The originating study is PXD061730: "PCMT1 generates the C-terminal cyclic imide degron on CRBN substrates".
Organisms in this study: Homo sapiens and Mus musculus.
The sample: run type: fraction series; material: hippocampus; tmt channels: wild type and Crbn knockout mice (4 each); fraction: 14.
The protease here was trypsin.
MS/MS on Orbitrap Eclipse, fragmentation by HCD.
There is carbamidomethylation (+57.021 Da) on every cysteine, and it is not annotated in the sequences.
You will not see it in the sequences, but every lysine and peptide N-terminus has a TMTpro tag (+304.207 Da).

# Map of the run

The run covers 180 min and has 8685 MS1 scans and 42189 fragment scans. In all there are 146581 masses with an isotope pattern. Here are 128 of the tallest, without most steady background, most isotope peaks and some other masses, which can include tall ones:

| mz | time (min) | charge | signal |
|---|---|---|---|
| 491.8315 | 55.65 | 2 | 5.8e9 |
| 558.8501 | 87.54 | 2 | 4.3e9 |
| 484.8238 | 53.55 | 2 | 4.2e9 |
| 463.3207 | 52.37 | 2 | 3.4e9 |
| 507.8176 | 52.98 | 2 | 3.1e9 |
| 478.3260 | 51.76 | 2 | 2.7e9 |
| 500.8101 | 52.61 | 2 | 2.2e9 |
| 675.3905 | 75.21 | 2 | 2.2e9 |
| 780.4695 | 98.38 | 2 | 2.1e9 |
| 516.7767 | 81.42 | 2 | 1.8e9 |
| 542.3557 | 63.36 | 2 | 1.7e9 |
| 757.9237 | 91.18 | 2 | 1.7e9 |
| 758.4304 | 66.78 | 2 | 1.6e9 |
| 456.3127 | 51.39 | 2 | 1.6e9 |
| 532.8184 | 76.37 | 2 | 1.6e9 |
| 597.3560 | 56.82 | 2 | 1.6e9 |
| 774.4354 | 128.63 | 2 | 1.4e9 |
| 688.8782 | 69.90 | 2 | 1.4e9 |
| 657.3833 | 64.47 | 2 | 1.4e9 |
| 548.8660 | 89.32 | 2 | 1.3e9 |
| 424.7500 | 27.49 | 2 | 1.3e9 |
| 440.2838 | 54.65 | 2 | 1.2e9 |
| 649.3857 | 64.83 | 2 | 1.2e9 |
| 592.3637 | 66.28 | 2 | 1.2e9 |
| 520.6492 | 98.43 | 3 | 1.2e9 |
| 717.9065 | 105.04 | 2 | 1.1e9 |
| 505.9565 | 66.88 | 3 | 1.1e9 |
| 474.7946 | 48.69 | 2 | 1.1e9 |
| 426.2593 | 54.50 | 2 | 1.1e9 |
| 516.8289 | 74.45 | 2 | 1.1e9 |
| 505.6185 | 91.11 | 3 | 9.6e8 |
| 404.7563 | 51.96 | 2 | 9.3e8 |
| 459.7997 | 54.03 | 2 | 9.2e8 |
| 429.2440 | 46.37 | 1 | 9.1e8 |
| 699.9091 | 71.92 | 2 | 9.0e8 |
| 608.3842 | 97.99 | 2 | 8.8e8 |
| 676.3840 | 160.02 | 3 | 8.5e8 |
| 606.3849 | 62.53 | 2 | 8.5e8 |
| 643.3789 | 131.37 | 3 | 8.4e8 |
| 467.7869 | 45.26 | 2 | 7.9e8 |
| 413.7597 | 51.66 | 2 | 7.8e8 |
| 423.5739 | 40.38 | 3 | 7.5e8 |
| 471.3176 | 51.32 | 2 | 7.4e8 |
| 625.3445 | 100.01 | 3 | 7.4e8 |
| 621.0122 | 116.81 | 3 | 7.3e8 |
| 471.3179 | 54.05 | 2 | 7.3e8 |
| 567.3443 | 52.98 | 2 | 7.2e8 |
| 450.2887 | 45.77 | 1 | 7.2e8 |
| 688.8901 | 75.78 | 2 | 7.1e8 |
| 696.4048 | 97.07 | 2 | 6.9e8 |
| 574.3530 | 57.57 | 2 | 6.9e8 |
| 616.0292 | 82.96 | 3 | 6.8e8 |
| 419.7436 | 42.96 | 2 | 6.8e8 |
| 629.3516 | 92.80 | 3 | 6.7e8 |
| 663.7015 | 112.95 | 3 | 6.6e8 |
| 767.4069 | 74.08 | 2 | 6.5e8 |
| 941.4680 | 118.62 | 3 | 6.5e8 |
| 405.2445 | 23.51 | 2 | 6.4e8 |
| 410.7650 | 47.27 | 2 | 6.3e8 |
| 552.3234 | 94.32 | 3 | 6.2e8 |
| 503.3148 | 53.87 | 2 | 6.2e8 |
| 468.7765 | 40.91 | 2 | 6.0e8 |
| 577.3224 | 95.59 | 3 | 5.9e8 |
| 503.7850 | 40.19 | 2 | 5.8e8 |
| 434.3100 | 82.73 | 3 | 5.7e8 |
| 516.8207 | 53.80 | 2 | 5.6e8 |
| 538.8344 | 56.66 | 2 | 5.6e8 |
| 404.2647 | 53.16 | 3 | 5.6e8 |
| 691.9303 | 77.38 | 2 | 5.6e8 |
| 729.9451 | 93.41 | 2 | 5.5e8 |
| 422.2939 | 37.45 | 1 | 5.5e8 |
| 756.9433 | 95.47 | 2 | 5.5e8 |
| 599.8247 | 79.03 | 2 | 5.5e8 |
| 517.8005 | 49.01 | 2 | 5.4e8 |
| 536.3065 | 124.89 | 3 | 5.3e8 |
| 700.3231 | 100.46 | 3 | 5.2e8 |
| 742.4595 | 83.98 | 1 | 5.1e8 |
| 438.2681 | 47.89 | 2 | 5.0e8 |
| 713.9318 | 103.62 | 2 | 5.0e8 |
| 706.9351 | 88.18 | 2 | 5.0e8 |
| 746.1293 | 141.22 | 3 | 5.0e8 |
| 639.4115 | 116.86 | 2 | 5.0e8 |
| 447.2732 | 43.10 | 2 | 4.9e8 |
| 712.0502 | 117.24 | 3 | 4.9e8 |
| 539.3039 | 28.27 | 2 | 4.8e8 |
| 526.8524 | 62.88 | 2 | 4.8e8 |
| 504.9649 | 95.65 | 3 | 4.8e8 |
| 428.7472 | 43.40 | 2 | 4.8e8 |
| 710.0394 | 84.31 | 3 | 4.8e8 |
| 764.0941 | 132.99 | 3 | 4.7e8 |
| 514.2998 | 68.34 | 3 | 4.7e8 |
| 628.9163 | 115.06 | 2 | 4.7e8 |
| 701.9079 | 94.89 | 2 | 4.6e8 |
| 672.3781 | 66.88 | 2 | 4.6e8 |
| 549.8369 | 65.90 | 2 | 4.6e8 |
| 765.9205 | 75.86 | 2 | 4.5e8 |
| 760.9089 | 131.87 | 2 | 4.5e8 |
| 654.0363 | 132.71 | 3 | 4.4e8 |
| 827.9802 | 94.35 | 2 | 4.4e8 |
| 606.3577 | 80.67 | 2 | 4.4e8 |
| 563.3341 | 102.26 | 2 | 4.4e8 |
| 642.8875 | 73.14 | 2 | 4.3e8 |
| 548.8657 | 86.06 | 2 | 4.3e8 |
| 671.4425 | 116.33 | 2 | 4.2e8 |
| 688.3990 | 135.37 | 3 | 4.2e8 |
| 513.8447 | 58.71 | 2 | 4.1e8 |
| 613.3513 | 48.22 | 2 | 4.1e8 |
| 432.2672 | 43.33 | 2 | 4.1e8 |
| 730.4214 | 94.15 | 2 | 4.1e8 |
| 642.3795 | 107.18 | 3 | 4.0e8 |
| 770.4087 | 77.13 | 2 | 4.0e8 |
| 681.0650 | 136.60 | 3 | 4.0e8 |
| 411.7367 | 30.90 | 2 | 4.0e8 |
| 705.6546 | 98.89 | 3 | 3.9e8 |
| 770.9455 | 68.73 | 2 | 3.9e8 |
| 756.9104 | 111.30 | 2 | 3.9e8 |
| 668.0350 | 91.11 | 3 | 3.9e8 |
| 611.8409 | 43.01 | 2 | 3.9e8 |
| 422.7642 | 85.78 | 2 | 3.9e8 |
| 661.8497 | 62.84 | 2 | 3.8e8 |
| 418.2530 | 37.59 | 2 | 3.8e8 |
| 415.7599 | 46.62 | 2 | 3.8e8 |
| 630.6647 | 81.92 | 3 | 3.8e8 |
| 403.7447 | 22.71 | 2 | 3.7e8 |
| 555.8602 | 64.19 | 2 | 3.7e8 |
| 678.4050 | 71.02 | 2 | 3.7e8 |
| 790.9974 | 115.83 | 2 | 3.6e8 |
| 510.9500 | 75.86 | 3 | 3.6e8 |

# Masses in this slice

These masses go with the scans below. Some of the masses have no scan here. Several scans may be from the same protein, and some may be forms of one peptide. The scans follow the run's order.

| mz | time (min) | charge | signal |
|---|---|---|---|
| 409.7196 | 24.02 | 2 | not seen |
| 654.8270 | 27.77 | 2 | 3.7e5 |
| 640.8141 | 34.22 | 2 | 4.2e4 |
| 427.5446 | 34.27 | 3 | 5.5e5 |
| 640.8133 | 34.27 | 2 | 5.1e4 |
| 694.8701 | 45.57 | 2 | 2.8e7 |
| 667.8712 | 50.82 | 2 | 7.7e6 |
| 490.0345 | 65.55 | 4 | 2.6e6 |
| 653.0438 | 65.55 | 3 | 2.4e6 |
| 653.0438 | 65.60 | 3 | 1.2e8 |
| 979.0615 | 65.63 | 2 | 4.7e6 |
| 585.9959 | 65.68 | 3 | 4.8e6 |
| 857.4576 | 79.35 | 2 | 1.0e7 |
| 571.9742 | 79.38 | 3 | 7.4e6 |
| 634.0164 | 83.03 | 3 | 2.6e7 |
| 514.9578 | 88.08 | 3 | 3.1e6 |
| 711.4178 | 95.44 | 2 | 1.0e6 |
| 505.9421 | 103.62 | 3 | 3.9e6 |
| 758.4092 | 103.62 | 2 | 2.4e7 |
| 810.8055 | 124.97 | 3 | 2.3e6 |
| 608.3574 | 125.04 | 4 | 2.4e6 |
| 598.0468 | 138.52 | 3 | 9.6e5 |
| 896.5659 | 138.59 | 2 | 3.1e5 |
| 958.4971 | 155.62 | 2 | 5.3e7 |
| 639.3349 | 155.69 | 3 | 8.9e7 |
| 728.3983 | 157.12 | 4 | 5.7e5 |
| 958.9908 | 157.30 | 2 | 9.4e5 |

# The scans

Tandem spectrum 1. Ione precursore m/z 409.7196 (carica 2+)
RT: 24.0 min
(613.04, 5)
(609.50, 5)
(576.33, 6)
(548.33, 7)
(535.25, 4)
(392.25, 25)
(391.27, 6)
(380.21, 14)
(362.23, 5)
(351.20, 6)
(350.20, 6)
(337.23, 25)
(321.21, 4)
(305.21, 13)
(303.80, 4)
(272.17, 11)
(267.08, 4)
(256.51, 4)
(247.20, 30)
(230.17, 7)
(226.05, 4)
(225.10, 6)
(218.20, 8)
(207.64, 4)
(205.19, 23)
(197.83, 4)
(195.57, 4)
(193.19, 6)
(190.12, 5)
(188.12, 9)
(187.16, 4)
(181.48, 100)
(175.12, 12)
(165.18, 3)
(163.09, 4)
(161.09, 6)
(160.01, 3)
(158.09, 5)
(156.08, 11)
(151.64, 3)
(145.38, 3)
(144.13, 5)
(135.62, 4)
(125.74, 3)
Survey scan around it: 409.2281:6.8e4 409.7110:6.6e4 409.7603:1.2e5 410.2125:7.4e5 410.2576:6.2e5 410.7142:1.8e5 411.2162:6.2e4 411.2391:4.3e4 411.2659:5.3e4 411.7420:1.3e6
Fragment ions: none
Proposed sequence: no peptide assigned

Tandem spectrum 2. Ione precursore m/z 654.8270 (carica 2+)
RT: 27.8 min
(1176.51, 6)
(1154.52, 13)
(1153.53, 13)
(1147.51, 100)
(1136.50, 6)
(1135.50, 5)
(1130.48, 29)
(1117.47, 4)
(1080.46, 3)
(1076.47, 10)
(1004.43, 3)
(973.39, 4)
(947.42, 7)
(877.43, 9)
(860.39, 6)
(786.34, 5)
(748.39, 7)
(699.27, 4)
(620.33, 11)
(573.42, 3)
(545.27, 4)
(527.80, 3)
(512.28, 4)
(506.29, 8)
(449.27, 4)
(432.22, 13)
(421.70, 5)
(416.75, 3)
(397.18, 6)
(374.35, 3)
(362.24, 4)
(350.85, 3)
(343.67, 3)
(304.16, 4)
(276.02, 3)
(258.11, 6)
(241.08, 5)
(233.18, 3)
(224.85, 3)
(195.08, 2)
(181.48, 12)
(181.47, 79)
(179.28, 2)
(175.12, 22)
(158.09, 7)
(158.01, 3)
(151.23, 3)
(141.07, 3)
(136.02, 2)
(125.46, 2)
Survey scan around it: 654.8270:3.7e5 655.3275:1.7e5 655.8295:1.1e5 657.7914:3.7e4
Fragment ions:
mz,ion
175.12,y1 +R
304.16,y2 +E
432.22,y3 +Q
860.39,y7
947.42,y8 +S
362.24,b1 +G
449.27,b2 +S
506.29,b3 +G
620.33,b4 +N
748.39,b5 +Q
877.43,b6 +E
158.09,y1-NH3
786.34,y6-NH3
Proposed sequence: GSGNQEQER [confident, 99%]
Source protein: Androgen-induced gene 1 protein (Aig1, Q9D8B1)

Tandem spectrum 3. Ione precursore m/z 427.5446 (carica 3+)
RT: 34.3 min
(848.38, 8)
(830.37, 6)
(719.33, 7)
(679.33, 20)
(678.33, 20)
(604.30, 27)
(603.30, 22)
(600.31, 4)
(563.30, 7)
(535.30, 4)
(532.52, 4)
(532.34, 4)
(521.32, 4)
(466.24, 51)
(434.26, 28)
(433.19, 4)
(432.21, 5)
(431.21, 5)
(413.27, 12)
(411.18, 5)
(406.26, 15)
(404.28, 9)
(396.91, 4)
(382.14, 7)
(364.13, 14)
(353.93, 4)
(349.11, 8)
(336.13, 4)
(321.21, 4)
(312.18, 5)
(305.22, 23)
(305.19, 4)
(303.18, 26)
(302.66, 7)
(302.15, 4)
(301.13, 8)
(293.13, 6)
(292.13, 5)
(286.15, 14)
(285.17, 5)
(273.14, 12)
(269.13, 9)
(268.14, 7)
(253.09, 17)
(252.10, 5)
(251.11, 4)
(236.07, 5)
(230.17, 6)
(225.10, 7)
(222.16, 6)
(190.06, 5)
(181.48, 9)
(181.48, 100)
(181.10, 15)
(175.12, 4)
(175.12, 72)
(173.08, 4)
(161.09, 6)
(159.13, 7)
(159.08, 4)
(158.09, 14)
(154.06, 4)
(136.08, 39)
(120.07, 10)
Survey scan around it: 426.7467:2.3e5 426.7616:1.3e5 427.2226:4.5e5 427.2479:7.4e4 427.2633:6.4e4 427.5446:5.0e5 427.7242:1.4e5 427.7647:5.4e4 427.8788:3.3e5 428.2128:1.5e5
Fragment ions:
mz,ion
175.12,y1 +R
303.18,y2 +Q
466.24,y3 +Y
603.30,y4 +H
302.15,y4^2
434.26,b1 +E
563.30,b2 +E
678.33,b3 +D
158.09,y1-NH3
285.17,y2-H2O
286.15,y2-NH3
406.26,a1
535.30,a2
364.13,internal EDH-H2O
382.14,internal EDH
136.08,Imm-Y
305.22,intact tag
Proposed sequence: EEDHYQR [confident, 99%]
Source protein: Rho-related BTB domain-containing protein 1 (Rhobtb1, Q9DAK3) (or a close relative)

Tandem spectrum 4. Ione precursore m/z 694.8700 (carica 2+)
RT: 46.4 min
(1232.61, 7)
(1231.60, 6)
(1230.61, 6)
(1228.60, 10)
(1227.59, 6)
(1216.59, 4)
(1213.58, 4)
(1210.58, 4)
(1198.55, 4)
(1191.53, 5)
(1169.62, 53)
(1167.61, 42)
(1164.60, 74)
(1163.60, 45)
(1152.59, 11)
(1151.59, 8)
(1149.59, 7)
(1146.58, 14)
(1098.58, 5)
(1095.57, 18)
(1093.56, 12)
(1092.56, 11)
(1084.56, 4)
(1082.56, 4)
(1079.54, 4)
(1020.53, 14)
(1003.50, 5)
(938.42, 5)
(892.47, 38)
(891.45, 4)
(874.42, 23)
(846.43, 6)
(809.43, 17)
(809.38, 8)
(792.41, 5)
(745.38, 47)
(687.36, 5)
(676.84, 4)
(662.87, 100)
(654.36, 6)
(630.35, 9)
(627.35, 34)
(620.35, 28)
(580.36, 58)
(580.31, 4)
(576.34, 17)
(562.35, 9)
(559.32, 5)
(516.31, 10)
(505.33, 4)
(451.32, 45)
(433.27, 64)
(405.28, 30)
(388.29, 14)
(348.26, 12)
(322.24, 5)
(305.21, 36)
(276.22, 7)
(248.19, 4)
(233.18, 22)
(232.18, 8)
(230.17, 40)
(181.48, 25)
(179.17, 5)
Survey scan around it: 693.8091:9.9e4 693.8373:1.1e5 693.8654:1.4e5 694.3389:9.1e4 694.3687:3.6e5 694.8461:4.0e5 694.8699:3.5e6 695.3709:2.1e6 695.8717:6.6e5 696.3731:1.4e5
Fragment ions:
mz,ion
451.32,y1 +K
580.36,y2 +E
433.27,b2 +AG
809.38,b5 +DTC
938.42,b6 +E
562.35,y2-H2O
348.26,a1
405.28,a2
305.21,intact tag
Proposed sequence: AGDTCEK [possible, 40%]
Source protein: Serine incorporator 5 (SERINC5, Q86VE9, Homo sapiens), if the peptide is right

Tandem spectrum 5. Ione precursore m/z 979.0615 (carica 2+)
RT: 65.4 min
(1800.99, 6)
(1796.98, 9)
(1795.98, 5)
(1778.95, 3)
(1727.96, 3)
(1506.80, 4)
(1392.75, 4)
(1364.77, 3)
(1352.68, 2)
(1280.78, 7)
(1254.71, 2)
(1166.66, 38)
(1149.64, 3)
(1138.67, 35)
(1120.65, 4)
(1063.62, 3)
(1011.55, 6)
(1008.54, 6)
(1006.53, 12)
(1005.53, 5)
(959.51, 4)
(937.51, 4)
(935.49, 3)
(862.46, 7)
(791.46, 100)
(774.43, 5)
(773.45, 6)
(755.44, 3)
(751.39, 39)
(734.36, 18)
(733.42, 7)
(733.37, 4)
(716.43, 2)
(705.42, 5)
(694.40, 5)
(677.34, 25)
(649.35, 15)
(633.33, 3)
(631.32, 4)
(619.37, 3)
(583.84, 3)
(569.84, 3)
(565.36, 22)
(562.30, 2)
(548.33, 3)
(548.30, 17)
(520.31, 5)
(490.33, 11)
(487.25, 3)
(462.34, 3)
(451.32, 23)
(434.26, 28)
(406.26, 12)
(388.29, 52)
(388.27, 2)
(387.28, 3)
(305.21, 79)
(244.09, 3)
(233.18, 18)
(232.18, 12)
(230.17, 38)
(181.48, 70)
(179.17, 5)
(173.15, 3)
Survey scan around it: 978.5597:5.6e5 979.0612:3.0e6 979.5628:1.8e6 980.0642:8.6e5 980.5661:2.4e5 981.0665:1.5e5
Fragment ions:
mz,ion
451.32,y1 +K
565.36,y2 +N
694.40,y3 +E
791.46,y4 +P
1280.78,y6 +GK
705.42,y7^2 +E
434.26,b1 +E
548.30,b2 +N
677.34,b3 +E
734.36,b4 +G
1166.66,b5 +K
583.84,b5^2
1392.75,b7 +PE
1506.80,b8 +N
548.33,y2-NH3
773.45,y4-H2O
774.43,y4-NH3
1149.64,b5-NH3
406.26,a1
520.31,a2
649.35,a3
1138.67,a5
1364.77,a7
244.09,internal NE
462.34,internal GK-CO
490.33,internal GK
619.37,internal EGK
716.43,internal EGKP
733.42,internal NEGK
305.21,intact tag
Proposed sequence: ENEGKPENK [confident, 99%]
Source protein: Transcription elongation factor A protein-like 5 (Tceal5, Q8CCT4)

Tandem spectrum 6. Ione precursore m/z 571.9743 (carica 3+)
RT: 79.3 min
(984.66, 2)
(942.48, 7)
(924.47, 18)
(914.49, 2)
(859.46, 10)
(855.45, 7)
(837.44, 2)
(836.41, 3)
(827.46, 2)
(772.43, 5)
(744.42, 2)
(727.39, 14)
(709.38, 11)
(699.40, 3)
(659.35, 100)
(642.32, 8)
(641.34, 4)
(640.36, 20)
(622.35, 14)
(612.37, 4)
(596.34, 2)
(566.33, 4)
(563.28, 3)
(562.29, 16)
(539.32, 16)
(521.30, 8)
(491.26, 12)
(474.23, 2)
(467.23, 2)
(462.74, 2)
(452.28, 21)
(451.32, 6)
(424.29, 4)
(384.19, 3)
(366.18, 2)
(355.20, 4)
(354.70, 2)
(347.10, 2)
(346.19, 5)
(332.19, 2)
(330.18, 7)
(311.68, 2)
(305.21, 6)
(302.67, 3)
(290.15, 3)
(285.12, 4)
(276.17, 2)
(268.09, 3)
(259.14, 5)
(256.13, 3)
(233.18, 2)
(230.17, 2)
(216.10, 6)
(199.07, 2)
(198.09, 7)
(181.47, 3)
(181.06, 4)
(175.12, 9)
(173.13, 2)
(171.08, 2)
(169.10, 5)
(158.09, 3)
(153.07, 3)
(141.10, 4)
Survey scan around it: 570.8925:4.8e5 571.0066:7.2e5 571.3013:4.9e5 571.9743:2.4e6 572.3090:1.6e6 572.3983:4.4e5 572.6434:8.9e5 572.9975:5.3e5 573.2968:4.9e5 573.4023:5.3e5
Fragment ions:
mz,ion
175.12,y1 +R
276.17,y2 +T
491.26,y4 +SQ
562.29,y5 +A
659.35,y6 +P
330.18,y6^2
772.43,y7 +L
859.46,y8 +S
452.28,b1 +F
539.32,b2 +S
640.36,b3 +T
727.39,b4 +S
855.45,b5 +Q
942.48,b6 +S
158.09,y1-NH3
259.14,y2-NH3
474.23,y4-NH3
641.34,y6-H2O
642.32,y6-NH3
521.30,b2-H2O
622.35,b3-H2O
709.38,b4-H2O
837.44,b5-H2O
924.47,b6-H2O
424.29,a1
612.37,a3
699.40,a4
827.46,a5
914.49,a6
141.10,internal PA-CO
169.10,internal PA
198.09,internal SQ-H2O
216.10,internal SQ
256.13,internal PAS
384.19,internal PASQ
305.21,intact tag
Proposed sequence: FSTSQSLPASQTR [confident, 99%]
Source protein: Murinoglobulin-1 (Mug1, P28665)

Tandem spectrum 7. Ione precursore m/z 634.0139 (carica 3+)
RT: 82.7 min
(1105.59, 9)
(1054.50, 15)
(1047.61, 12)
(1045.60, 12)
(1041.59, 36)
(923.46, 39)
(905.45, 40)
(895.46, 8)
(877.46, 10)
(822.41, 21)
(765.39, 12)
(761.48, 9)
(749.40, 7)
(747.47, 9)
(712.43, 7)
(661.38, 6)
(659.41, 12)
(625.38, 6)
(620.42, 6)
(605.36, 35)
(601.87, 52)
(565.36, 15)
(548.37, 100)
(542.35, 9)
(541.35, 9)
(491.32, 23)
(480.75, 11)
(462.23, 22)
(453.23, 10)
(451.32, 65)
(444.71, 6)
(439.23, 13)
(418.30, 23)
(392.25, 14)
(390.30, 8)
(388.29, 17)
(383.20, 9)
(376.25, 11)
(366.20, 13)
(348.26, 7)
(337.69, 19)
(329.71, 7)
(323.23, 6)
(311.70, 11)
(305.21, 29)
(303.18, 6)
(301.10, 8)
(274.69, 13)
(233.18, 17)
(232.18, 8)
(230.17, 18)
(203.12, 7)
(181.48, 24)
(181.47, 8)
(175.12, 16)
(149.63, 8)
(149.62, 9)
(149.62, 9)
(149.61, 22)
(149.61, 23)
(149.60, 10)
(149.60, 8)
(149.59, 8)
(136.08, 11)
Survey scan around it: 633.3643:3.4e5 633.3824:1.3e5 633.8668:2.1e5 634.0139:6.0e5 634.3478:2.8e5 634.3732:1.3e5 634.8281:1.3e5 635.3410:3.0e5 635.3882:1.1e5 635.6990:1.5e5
Fragment ions:
mz,ion
451.32,y1 +K
548.37,y2 +P
274.69,y2^2
747.47,y4 +AQ
392.25,b1 +S
491.32,b2 +V
605.36,b3 +N
765.39,b4 +C
822.41,b5 +G
923.46,b6 +T
1054.50,b7 +M
659.41,y3-NH3
905.45,b6-H2O
895.46,a6
305.21,intact tag
Proposed sequence: SVNCGTMVAQPK [confident, 99%]
Source protein: Septin (Septin7, E9Q1G8)

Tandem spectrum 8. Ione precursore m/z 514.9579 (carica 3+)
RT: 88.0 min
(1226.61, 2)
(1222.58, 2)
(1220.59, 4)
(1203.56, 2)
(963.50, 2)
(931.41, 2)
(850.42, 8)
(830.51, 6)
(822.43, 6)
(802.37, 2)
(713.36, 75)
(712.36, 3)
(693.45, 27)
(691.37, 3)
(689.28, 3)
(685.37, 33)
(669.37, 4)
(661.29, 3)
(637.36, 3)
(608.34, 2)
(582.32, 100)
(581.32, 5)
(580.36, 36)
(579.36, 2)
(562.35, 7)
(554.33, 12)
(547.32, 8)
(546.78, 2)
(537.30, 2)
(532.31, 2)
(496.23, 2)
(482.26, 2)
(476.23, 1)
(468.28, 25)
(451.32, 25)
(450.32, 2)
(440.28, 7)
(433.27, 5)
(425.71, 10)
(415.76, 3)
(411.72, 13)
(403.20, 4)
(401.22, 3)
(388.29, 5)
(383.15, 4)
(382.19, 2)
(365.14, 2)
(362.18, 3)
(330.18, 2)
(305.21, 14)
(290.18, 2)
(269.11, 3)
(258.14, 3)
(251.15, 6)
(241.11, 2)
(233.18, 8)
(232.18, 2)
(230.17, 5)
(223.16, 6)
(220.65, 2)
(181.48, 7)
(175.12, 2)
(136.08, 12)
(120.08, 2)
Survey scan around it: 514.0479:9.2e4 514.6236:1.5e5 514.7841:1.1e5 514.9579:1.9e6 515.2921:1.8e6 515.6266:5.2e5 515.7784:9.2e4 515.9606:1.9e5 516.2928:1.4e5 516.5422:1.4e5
Fragment ions:
mz,ion
451.32,y1 +K
580.36,y2 +E
693.45,y3 +L
830.51,y4 +H
415.76,y4^2
468.28,b1 +Y
582.32,b2 +N
713.36,b3 +M
850.42,b4 +H
425.71,b4^2
963.50,b5 +L
482.26,b5^2
546.78,b6^2 +E
562.35,y2-H2O
440.28,a1
554.33,a2
685.37,a3
822.43,a4
223.16,internal HL-CO
241.11,internal MH-CO
251.15,internal HL
269.11,internal MH
382.19,internal MHL
383.15,internal NMH
496.23,internal NMHL
136.08,Imm-Y
305.21,intact tag
Proposed sequence: YNMHLEK [confident, 99%]
Source protein: Murinoglobulin-1 (Mug1, P28665) (or a close relative)

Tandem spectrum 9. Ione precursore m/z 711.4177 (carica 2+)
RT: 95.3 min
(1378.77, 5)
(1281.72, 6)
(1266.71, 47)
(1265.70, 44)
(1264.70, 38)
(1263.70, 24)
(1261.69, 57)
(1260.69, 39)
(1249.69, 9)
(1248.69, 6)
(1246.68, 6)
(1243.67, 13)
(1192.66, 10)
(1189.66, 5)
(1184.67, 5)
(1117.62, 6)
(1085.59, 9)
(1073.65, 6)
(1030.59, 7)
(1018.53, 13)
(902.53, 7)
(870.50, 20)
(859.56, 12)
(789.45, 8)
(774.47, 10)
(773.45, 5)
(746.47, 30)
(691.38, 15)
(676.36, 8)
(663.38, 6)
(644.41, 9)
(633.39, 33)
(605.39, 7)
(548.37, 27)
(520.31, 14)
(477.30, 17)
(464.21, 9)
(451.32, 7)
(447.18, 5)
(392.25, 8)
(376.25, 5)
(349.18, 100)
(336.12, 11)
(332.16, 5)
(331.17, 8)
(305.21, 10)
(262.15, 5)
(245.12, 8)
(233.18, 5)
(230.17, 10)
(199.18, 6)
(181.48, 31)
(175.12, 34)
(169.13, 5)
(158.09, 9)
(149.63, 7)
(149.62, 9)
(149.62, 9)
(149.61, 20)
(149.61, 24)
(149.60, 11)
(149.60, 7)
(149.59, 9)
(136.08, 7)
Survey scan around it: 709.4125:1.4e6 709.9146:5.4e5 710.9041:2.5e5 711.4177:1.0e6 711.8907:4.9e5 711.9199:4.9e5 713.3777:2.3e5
Fragment ions:
mz,ion
175.12,y1 +R
262.15,y2 +S
349.18,y3 +S
464.21,y4 +D
676.36,y6 +LV
789.45,y7 +L
902.53,y8 +L
1030.59,y9 +Q
392.25,b1 +S
520.31,b2 +Q
633.39,b3 +L
746.47,b4 +L
859.56,b5 +L
1073.65,b7 +VD
158.09,y1-NH3
245.12,y2-NH3
331.17,y3-H2O
332.16,y3-NH3
447.18,y4-NH3
605.39,a3
305.21,intact tag
Proposed sequence: SQLLLVDSSR [confident, 99%]
Source protein: TRAF family member-associated NF-kappa-B activator (Tank, P70347)

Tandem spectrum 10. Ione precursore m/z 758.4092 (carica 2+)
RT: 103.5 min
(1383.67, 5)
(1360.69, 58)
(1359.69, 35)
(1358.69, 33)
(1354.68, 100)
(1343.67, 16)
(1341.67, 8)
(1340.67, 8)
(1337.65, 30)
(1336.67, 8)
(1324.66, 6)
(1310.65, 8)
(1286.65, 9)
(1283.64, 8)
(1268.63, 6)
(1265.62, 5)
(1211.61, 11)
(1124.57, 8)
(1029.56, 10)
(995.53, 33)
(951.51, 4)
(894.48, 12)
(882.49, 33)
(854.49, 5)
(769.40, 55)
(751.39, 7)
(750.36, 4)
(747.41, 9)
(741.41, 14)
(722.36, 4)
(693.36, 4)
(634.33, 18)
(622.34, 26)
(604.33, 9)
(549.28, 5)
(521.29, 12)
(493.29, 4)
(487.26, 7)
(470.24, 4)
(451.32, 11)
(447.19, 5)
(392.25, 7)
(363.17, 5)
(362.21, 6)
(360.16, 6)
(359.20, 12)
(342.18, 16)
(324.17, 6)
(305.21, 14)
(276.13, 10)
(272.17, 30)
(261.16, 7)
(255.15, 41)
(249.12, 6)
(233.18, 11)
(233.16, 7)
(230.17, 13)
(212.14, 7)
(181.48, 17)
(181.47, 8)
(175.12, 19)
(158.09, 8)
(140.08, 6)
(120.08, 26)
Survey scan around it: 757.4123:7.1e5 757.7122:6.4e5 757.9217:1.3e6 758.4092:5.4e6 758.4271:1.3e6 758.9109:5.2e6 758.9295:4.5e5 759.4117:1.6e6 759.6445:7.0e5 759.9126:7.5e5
Fragment ions:
mz,ion
175.12,y1 +R
272.17,y2 +P
359.20,y3 +S
487.26,y4 +Q
634.33,y5 +F
747.41,y6 +I
894.48,y7 +F
995.53,y8 +T
1124.57,y9 +E
392.25,b1 +S
521.29,b2 +E
622.34,b3 +T
769.40,b4 +F
882.49,b5 +I
1029.56,b6 +F
158.09,y1-NH3
255.15,y2-NH3
342.18,y3-NH3
470.24,y4-NH3
604.33,b3-H2O
751.39,b4-H2O
1324.66,b9-NH3
493.29,a2
741.41,a4
854.49,a5
233.16,internal FI-CO
249.12,internal TF
261.16,internal FI
276.13,internal FQ
362.21,internal TFI
363.17,internal FQS
120.08,Imm-F
305.21,intact tag
Proposed sequence: SETFIFQSPR [confident, 99%]
Source protein: AP complex subunit sigma (Ap3s1, A0A286YDU3)

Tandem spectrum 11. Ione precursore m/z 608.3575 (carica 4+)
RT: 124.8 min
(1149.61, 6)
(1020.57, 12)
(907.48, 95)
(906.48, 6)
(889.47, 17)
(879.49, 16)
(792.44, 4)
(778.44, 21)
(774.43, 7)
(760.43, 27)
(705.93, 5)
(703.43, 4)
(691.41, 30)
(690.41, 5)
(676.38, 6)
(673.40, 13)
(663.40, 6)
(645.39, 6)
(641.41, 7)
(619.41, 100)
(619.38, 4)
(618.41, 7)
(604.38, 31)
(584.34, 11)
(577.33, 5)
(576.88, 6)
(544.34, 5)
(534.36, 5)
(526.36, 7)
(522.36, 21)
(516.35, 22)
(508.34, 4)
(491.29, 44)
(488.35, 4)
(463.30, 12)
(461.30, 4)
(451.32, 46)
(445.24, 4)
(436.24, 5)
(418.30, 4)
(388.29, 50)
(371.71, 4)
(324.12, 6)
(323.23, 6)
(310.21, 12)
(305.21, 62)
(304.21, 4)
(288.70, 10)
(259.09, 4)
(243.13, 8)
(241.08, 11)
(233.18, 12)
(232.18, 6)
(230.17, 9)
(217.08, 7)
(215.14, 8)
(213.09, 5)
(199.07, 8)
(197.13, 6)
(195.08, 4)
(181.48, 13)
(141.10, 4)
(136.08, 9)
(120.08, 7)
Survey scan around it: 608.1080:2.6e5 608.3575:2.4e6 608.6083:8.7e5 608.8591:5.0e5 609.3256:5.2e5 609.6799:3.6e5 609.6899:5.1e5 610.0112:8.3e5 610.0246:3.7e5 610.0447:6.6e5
Fragment ions:
mz,ion
451.32,y1 +K
522.36,y2 +A
619.41,y3 +P
310.21,y3^2
526.36,y4^2 +K
576.88,y5^2 +T
641.41,y6^2 +E
705.93,y7^2 +E
491.29,b1 +W
604.38,b2 +L
691.41,b3 +S
778.44,b4 +S
907.48,b5 +E
1020.57,b6 +I
1149.61,b7 +E
673.40,b3-H2O
760.43,b4-H2O
889.47,b5-H2O
463.30,a1
879.49,a5
199.07,internal SE-H2O
215.14,internal EI-CO
217.08,internal SE
241.08,internal EE-H2O
243.13,internal EI
259.09,internal EE
516.35,internal TK-H2O
534.36,internal TK
645.39,internal ETK-H2O
663.40,internal ETK
792.44,internal EETK
305.21,intact tag
Proposed sequence: WLSSEIEETKPAK [confident, 99%]
Source protein: NADH dehydrogenase [ubiquinone] 1 alpha subcomplex subunit 9, mitochondrial (Ndufa9, Q9DC69)

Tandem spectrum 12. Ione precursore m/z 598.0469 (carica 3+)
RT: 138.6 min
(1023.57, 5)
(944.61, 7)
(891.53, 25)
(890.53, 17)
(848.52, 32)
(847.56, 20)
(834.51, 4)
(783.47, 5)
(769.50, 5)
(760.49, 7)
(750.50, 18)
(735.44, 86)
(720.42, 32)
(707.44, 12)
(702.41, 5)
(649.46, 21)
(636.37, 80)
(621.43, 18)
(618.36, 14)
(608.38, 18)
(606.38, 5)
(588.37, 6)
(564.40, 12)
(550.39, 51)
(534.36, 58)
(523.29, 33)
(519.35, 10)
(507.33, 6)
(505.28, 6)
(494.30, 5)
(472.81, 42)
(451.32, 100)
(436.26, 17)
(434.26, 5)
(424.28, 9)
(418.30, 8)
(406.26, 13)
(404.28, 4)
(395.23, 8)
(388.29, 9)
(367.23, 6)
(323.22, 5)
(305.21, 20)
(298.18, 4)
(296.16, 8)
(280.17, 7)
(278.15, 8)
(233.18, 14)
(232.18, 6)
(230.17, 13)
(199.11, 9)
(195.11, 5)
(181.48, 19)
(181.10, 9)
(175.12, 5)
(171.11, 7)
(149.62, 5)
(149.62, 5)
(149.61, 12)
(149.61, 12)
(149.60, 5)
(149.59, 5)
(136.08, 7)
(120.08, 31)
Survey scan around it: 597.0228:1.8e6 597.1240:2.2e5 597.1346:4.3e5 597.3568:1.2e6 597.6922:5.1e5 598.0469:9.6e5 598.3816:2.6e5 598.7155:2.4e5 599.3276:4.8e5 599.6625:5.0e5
Fragment ions:
mz,ion
451.32,y1 +K
550.39,y2 +V
649.46,y3 +V
750.50,y4 +T
847.56,y5 +P
424.28,y5^2
944.61,y6 +P
472.81,y6^2
436.26,b1 +M
523.29,b2 +S
636.37,b3 +L
735.44,b4 +V
848.52,b5 +L
505.28,b2-H2O
618.36,b3-H2O
608.38,a3
707.44,a4
171.11,internal PT-CO
181.10,internal PT-H2O
195.11,internal PP
199.11,internal PT
278.15,internal PPT-H2O
280.17,internal PTV-H2O
296.16,internal PPT
298.18,internal PTV
395.23,internal PPTV
494.30,internal PPTVV
305.21,intact tag
Proposed sequence: MSLVLPPTVVK [confident, 99%]
Source protein: Murinoglobulin-1 (Mug1, P28665) (or a close relative)

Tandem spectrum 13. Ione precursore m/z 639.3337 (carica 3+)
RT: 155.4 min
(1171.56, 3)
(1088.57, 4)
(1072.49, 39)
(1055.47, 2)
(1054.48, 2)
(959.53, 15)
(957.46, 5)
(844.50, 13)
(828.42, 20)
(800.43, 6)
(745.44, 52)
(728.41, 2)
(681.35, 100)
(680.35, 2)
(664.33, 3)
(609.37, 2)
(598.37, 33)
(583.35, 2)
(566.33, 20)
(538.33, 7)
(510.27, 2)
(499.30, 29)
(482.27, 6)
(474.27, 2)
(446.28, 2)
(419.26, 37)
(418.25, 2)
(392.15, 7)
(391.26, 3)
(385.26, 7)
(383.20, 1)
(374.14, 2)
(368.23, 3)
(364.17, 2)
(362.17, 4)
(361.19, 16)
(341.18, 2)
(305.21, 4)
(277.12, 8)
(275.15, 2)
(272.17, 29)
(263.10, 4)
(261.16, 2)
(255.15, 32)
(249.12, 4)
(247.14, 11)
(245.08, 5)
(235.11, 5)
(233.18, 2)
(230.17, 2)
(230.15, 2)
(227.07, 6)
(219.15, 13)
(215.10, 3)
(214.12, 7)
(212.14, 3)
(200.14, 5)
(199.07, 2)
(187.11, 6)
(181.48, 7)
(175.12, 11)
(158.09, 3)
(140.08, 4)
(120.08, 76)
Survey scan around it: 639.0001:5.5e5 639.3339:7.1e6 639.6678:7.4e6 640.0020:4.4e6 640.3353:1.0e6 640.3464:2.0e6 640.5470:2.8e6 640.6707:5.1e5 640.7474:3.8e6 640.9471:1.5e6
Fragment ions:
mz,ion
175.12,y1 +R
272.17,y2 +P
385.26,y3 +I
499.30,y4 +N
598.37,y5 +V
745.44,y6 +F
844.50,y7 +V
959.53,y8 +D
1088.57,y9 +E
419.26,b1 +N
566.33,b2 +F
681.35,b3 +D
828.42,b4 +F
957.46,b5 +E
1072.49,b6 +D
1171.56,b7 +V
158.09,y1-NH3
255.15,y2-NH3
368.23,y3-NH3
482.27,y4-NH3
728.41,y6-NH3
664.33,b3-NH3
1054.48,b6-H2O
1055.47,b6-NH3
391.26,a1
538.33,a2
800.43,a4
187.11,internal DV-CO
214.12,internal VN
215.10,internal DV
219.15,internal VF-CO
227.07,internal ED-H2O
235.11,internal FD-CO
245.08,internal ED
247.14,internal VF
249.12,internal FE-CO
263.10,internal FD
277.12,internal FE
361.19,internal FVN
362.17,internal DVF
374.14,internal DFE-H2O
392.15,internal DFE
474.27,internal FVNI
120.08,Imm-F
305.21,intact tag
Proposed sequence: NFDFEDVFVNIPR [confident, 99%]
Source protein: NADH dehydrogenase [ubiquinone] 1 alpha subcomplex subunit 9, mitochondrial (Ndufa9, Q9DC69)

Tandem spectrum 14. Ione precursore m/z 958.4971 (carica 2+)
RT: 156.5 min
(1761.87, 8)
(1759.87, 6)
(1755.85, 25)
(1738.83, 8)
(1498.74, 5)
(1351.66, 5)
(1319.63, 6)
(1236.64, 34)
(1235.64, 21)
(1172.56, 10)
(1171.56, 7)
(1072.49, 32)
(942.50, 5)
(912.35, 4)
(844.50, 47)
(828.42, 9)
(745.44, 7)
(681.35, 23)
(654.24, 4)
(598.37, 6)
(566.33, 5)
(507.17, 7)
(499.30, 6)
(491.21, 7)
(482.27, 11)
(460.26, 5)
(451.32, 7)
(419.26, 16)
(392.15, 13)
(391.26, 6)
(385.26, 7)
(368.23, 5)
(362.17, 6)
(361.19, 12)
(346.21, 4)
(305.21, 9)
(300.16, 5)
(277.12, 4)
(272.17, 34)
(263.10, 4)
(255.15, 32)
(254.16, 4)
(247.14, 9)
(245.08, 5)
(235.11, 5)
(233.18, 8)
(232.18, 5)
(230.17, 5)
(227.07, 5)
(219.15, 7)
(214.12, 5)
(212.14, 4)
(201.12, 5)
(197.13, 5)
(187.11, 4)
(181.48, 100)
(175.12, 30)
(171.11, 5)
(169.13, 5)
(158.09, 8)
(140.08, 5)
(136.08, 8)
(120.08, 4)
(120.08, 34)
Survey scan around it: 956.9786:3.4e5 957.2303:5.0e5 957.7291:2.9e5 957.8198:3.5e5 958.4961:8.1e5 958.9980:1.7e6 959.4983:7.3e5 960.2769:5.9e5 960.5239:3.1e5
The same neutral mass as scan 13, in a different charge state. Shared peaks include that scan's b7, y1, y2, y3, y4, y5, y6 and y7.
Fragment ions:
mz,ion
175.12,y1 +R
272.17,y2 +P
385.26,y3 +I
499.30,y4 +N
598.37,y5 +V
745.44,y6 +F
844.50,y7 +V
1235.64,y10 +FED
419.26,b1 +N
566.33,b2 +F
681.35,b3 +D
828.42,b4 +F
1072.49,b6 +ED
1171.56,b7 +V
158.09,y1-NH3
254.16,y2-H2O
255.15,y2-NH3
368.23,y3-NH3
482.27,y4-NH3
942.50,y8-NH3
391.26,a1
214.12,internal VN
219.15,internal VF-CO
227.07,internal ED-H2O
235.11,internal FD-CO
245.08,internal ED
247.14,internal VF
263.10,internal FD
277.12,internal FE
346.21,internal VFV
361.19,internal FVN
362.17,internal DVF
392.15,internal DFE
460.26,internal VFVN
491.21,internal FEDV
507.17,internal DFED
120.08,Imm-F
305.21,intact tag
1172.56,b7 13C
Proposed sequence: NFDFEDVFVNIPR [confident, 99%]
Source protein: NADH dehydrogenase [ubiquinone] 1 alpha subcomplex subunit 9, mitochondrial (Ndufa9, Q9DC69)

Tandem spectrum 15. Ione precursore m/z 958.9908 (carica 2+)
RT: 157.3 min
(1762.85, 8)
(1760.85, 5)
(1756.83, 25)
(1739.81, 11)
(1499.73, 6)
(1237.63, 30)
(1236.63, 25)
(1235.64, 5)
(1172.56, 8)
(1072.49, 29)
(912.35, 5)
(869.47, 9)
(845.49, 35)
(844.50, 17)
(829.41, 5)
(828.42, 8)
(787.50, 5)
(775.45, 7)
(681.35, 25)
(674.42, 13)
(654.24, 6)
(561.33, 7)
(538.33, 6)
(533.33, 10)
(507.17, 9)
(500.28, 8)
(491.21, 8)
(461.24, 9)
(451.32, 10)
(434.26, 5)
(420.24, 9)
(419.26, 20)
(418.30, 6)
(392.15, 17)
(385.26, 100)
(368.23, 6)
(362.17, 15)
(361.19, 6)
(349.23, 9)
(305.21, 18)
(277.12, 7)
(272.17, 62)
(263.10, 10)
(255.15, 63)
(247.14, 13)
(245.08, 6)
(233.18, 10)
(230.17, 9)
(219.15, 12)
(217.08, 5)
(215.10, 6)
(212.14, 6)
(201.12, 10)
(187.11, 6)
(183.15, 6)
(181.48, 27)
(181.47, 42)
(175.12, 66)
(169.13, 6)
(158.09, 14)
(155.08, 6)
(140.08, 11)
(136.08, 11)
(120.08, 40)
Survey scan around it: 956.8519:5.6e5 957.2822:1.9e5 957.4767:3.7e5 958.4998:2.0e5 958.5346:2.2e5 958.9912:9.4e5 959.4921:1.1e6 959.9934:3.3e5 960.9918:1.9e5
Compared with scan 14, the neutral mass is about 0.99 Da heavier. Shared peaks include scan 14's b1, b3, b4, b6, y1, y2 and y3. Moved by the same mass: scan 14's y4 to 500.28, y7 to 845.49, y10 to 1236.63.
Fragment ions:
mz,ion
175.12,y1 +R
272.17,y2 +P
385.26,y3 +I
500.28,y4 +N[Deamidated]
845.49,y7 +VFV
1236.63,y10 +FED
419.26,b1 +N
681.35,b3 +FD
828.42,b4 +F
1072.49,b6 +ED
158.09,y1-NH3
255.15,y2-NH3
368.23,y3-NH3
538.33,a2
187.11,internal DV-CO
215.10,internal DV
217.08,internal ED-CO
219.15,internal VF-CO
245.08,internal ED
247.14,internal VF
263.10,internal FD
277.12,internal FE
362.17,internal DVF
392.15,internal DFE
461.24,internal DVFV
491.21,internal FEDV
507.17,internal DFED
120.08,Imm-F
305.21,intact tag
1237.63,y10 13C
Proposed sequence: NFDFEDVFVN[Deamidated]IPR [confident, 99%]
Source protein: NADH dehydrogenase [ubiquinone] 1 alpha subcomplex subunit 9, mitochondrial (Ndufa9, Q9DC69)

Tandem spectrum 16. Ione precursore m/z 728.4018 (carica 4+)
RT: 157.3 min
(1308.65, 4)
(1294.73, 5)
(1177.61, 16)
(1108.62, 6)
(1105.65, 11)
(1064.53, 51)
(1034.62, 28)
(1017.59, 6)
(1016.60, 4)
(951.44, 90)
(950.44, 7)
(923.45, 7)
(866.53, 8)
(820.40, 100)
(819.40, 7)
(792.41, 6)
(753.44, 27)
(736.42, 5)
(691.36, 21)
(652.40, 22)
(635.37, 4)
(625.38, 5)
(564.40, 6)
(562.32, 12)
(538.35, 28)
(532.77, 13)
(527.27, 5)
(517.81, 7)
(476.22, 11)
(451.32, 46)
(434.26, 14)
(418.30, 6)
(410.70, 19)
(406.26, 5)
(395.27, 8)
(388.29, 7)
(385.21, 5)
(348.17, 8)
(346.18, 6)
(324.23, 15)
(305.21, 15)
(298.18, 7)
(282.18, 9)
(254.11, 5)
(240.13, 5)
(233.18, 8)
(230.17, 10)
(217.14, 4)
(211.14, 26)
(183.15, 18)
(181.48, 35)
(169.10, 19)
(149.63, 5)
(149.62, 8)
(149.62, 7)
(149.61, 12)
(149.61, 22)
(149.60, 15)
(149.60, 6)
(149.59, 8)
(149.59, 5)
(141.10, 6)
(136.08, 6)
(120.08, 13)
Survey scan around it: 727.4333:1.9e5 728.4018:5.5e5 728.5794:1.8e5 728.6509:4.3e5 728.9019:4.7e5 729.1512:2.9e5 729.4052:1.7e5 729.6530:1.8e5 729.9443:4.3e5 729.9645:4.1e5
Fragment ions:
mz,ion
451.32,y1 +K
538.35,y2 +S
652.40,y3 +N
753.44,y4 +T
866.53,y5 +I
1034.62,y7 +PA
517.81,y7^2
1105.65,y8 +A
434.26,b1 +E
562.32,b2 +Q
691.36,b3 +E
820.40,b4 +E
951.44,b5 +M
1064.53,b6 +L
1177.61,b7 +L
1308.65,b8 +M
635.37,y3-NH3
736.42,y4-NH3
1016.60,y7-H2O
1017.59,y7-NH3
406.26,a1
792.41,a4
923.45,a5
141.10,internal AP-CO
169.10,internal AP
183.15,internal PL-CO
211.14,internal PL
240.13,internal APA
282.18,internal IAP
298.18,internal SPL
324.23,internal PLI
385.21,internal SSPL
395.27,internal PLIA
305.21,intact tag
Proposed sequence: EQEEMLLMSSPLIAPAITNSK [confident, 99%]
Source protein: G protein-activated inward rectifier potassium channel 1 (Kcnj3, P63250)

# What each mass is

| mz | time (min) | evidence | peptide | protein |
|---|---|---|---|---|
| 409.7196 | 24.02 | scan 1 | unknown | - |
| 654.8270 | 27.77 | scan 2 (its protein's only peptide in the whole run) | GSGNQEQER | Aig1 (rests on one peptide) |
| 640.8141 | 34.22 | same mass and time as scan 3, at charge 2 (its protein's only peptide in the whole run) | EEDHYQR | Rhobtb1 (or a close relative) (rests on one peptide) |
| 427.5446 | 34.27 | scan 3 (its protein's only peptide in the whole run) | EEDHYQR | Rhobtb1 (or a close relative) (rests on one peptide) |
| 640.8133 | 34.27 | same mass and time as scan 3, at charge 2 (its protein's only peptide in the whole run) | EEDHYQR | Rhobtb1 (or a close relative) (rests on one peptide) |
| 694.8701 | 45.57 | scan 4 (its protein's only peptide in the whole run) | AGDTCEK (only a guess) | SERINC5, if the peptide is right (rests on one peptide) |
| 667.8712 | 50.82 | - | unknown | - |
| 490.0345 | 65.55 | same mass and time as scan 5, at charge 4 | ENEGKPENK | Tceal5 |
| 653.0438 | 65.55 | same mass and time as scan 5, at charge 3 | ENEGKPENK | Tceal5 |
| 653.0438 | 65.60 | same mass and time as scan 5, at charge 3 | ENEGKPENK | Tceal5 |
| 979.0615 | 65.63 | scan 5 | ENEGKPENK | Tceal5 |
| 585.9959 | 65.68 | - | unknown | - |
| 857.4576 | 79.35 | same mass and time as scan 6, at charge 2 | FSTSQSLPASQTR | Mug1 |
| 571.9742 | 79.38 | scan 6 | FSTSQSLPASQTR | Mug1 |
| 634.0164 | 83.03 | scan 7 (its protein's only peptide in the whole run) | SVNCGTMVAQPK | Septin7 (rests on one peptide) |
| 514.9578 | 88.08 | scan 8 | YNMHLEK | Mug1 (or a close relative) |
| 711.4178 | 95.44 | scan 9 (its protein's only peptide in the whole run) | SQLLLVDSSR | Tank (rests on one peptide) |
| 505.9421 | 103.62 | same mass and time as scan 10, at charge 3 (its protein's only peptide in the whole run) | SETFIFQSPR | Ap3s1 (rests on one peptide) |
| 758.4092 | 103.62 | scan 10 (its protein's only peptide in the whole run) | SETFIFQSPR | Ap3s1 (rests on one peptide) |
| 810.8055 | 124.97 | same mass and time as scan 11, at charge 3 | WLSSEIEETKPAK | Ndufa9 |
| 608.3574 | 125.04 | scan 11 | WLSSEIEETKPAK | Ndufa9 |
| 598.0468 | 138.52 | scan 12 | MSLVLPPTVVK | Mug1 (or a close relative) |
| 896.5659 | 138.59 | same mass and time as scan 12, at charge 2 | MSLVLPPTVVK | Mug1 (or a close relative) |
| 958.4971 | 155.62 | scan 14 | NFDFEDVFVNIPR | Ndufa9 |
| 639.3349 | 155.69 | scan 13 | NFDFEDVFVNIPR | Ndufa9 |
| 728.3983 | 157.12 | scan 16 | EQEEMLLMSSPLIAPAITNSK | Kcnj3 |
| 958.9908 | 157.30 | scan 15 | NFDFEDVFVN[Deamidated]IPR | Ndufa9 |

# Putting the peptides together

- Scans 6, 8 and 12: 3 peptides of Murinoglobulin-1 (Mug1, P28665). These scans cover residues 564-576, 933-943 and 1332-1338 of its 1476 residues. 2 of the peptides could also come from a close relative.
- Scans 11, 13, 14 and 15: 2 peptides of NADH dehydrogenase [ubiquinone] 1 alpha subcomplex subunit 9, mitochondrial (Ndufa9, Q9DC69). These scans cover residues 138-150 and 361-373 of its 377 residues.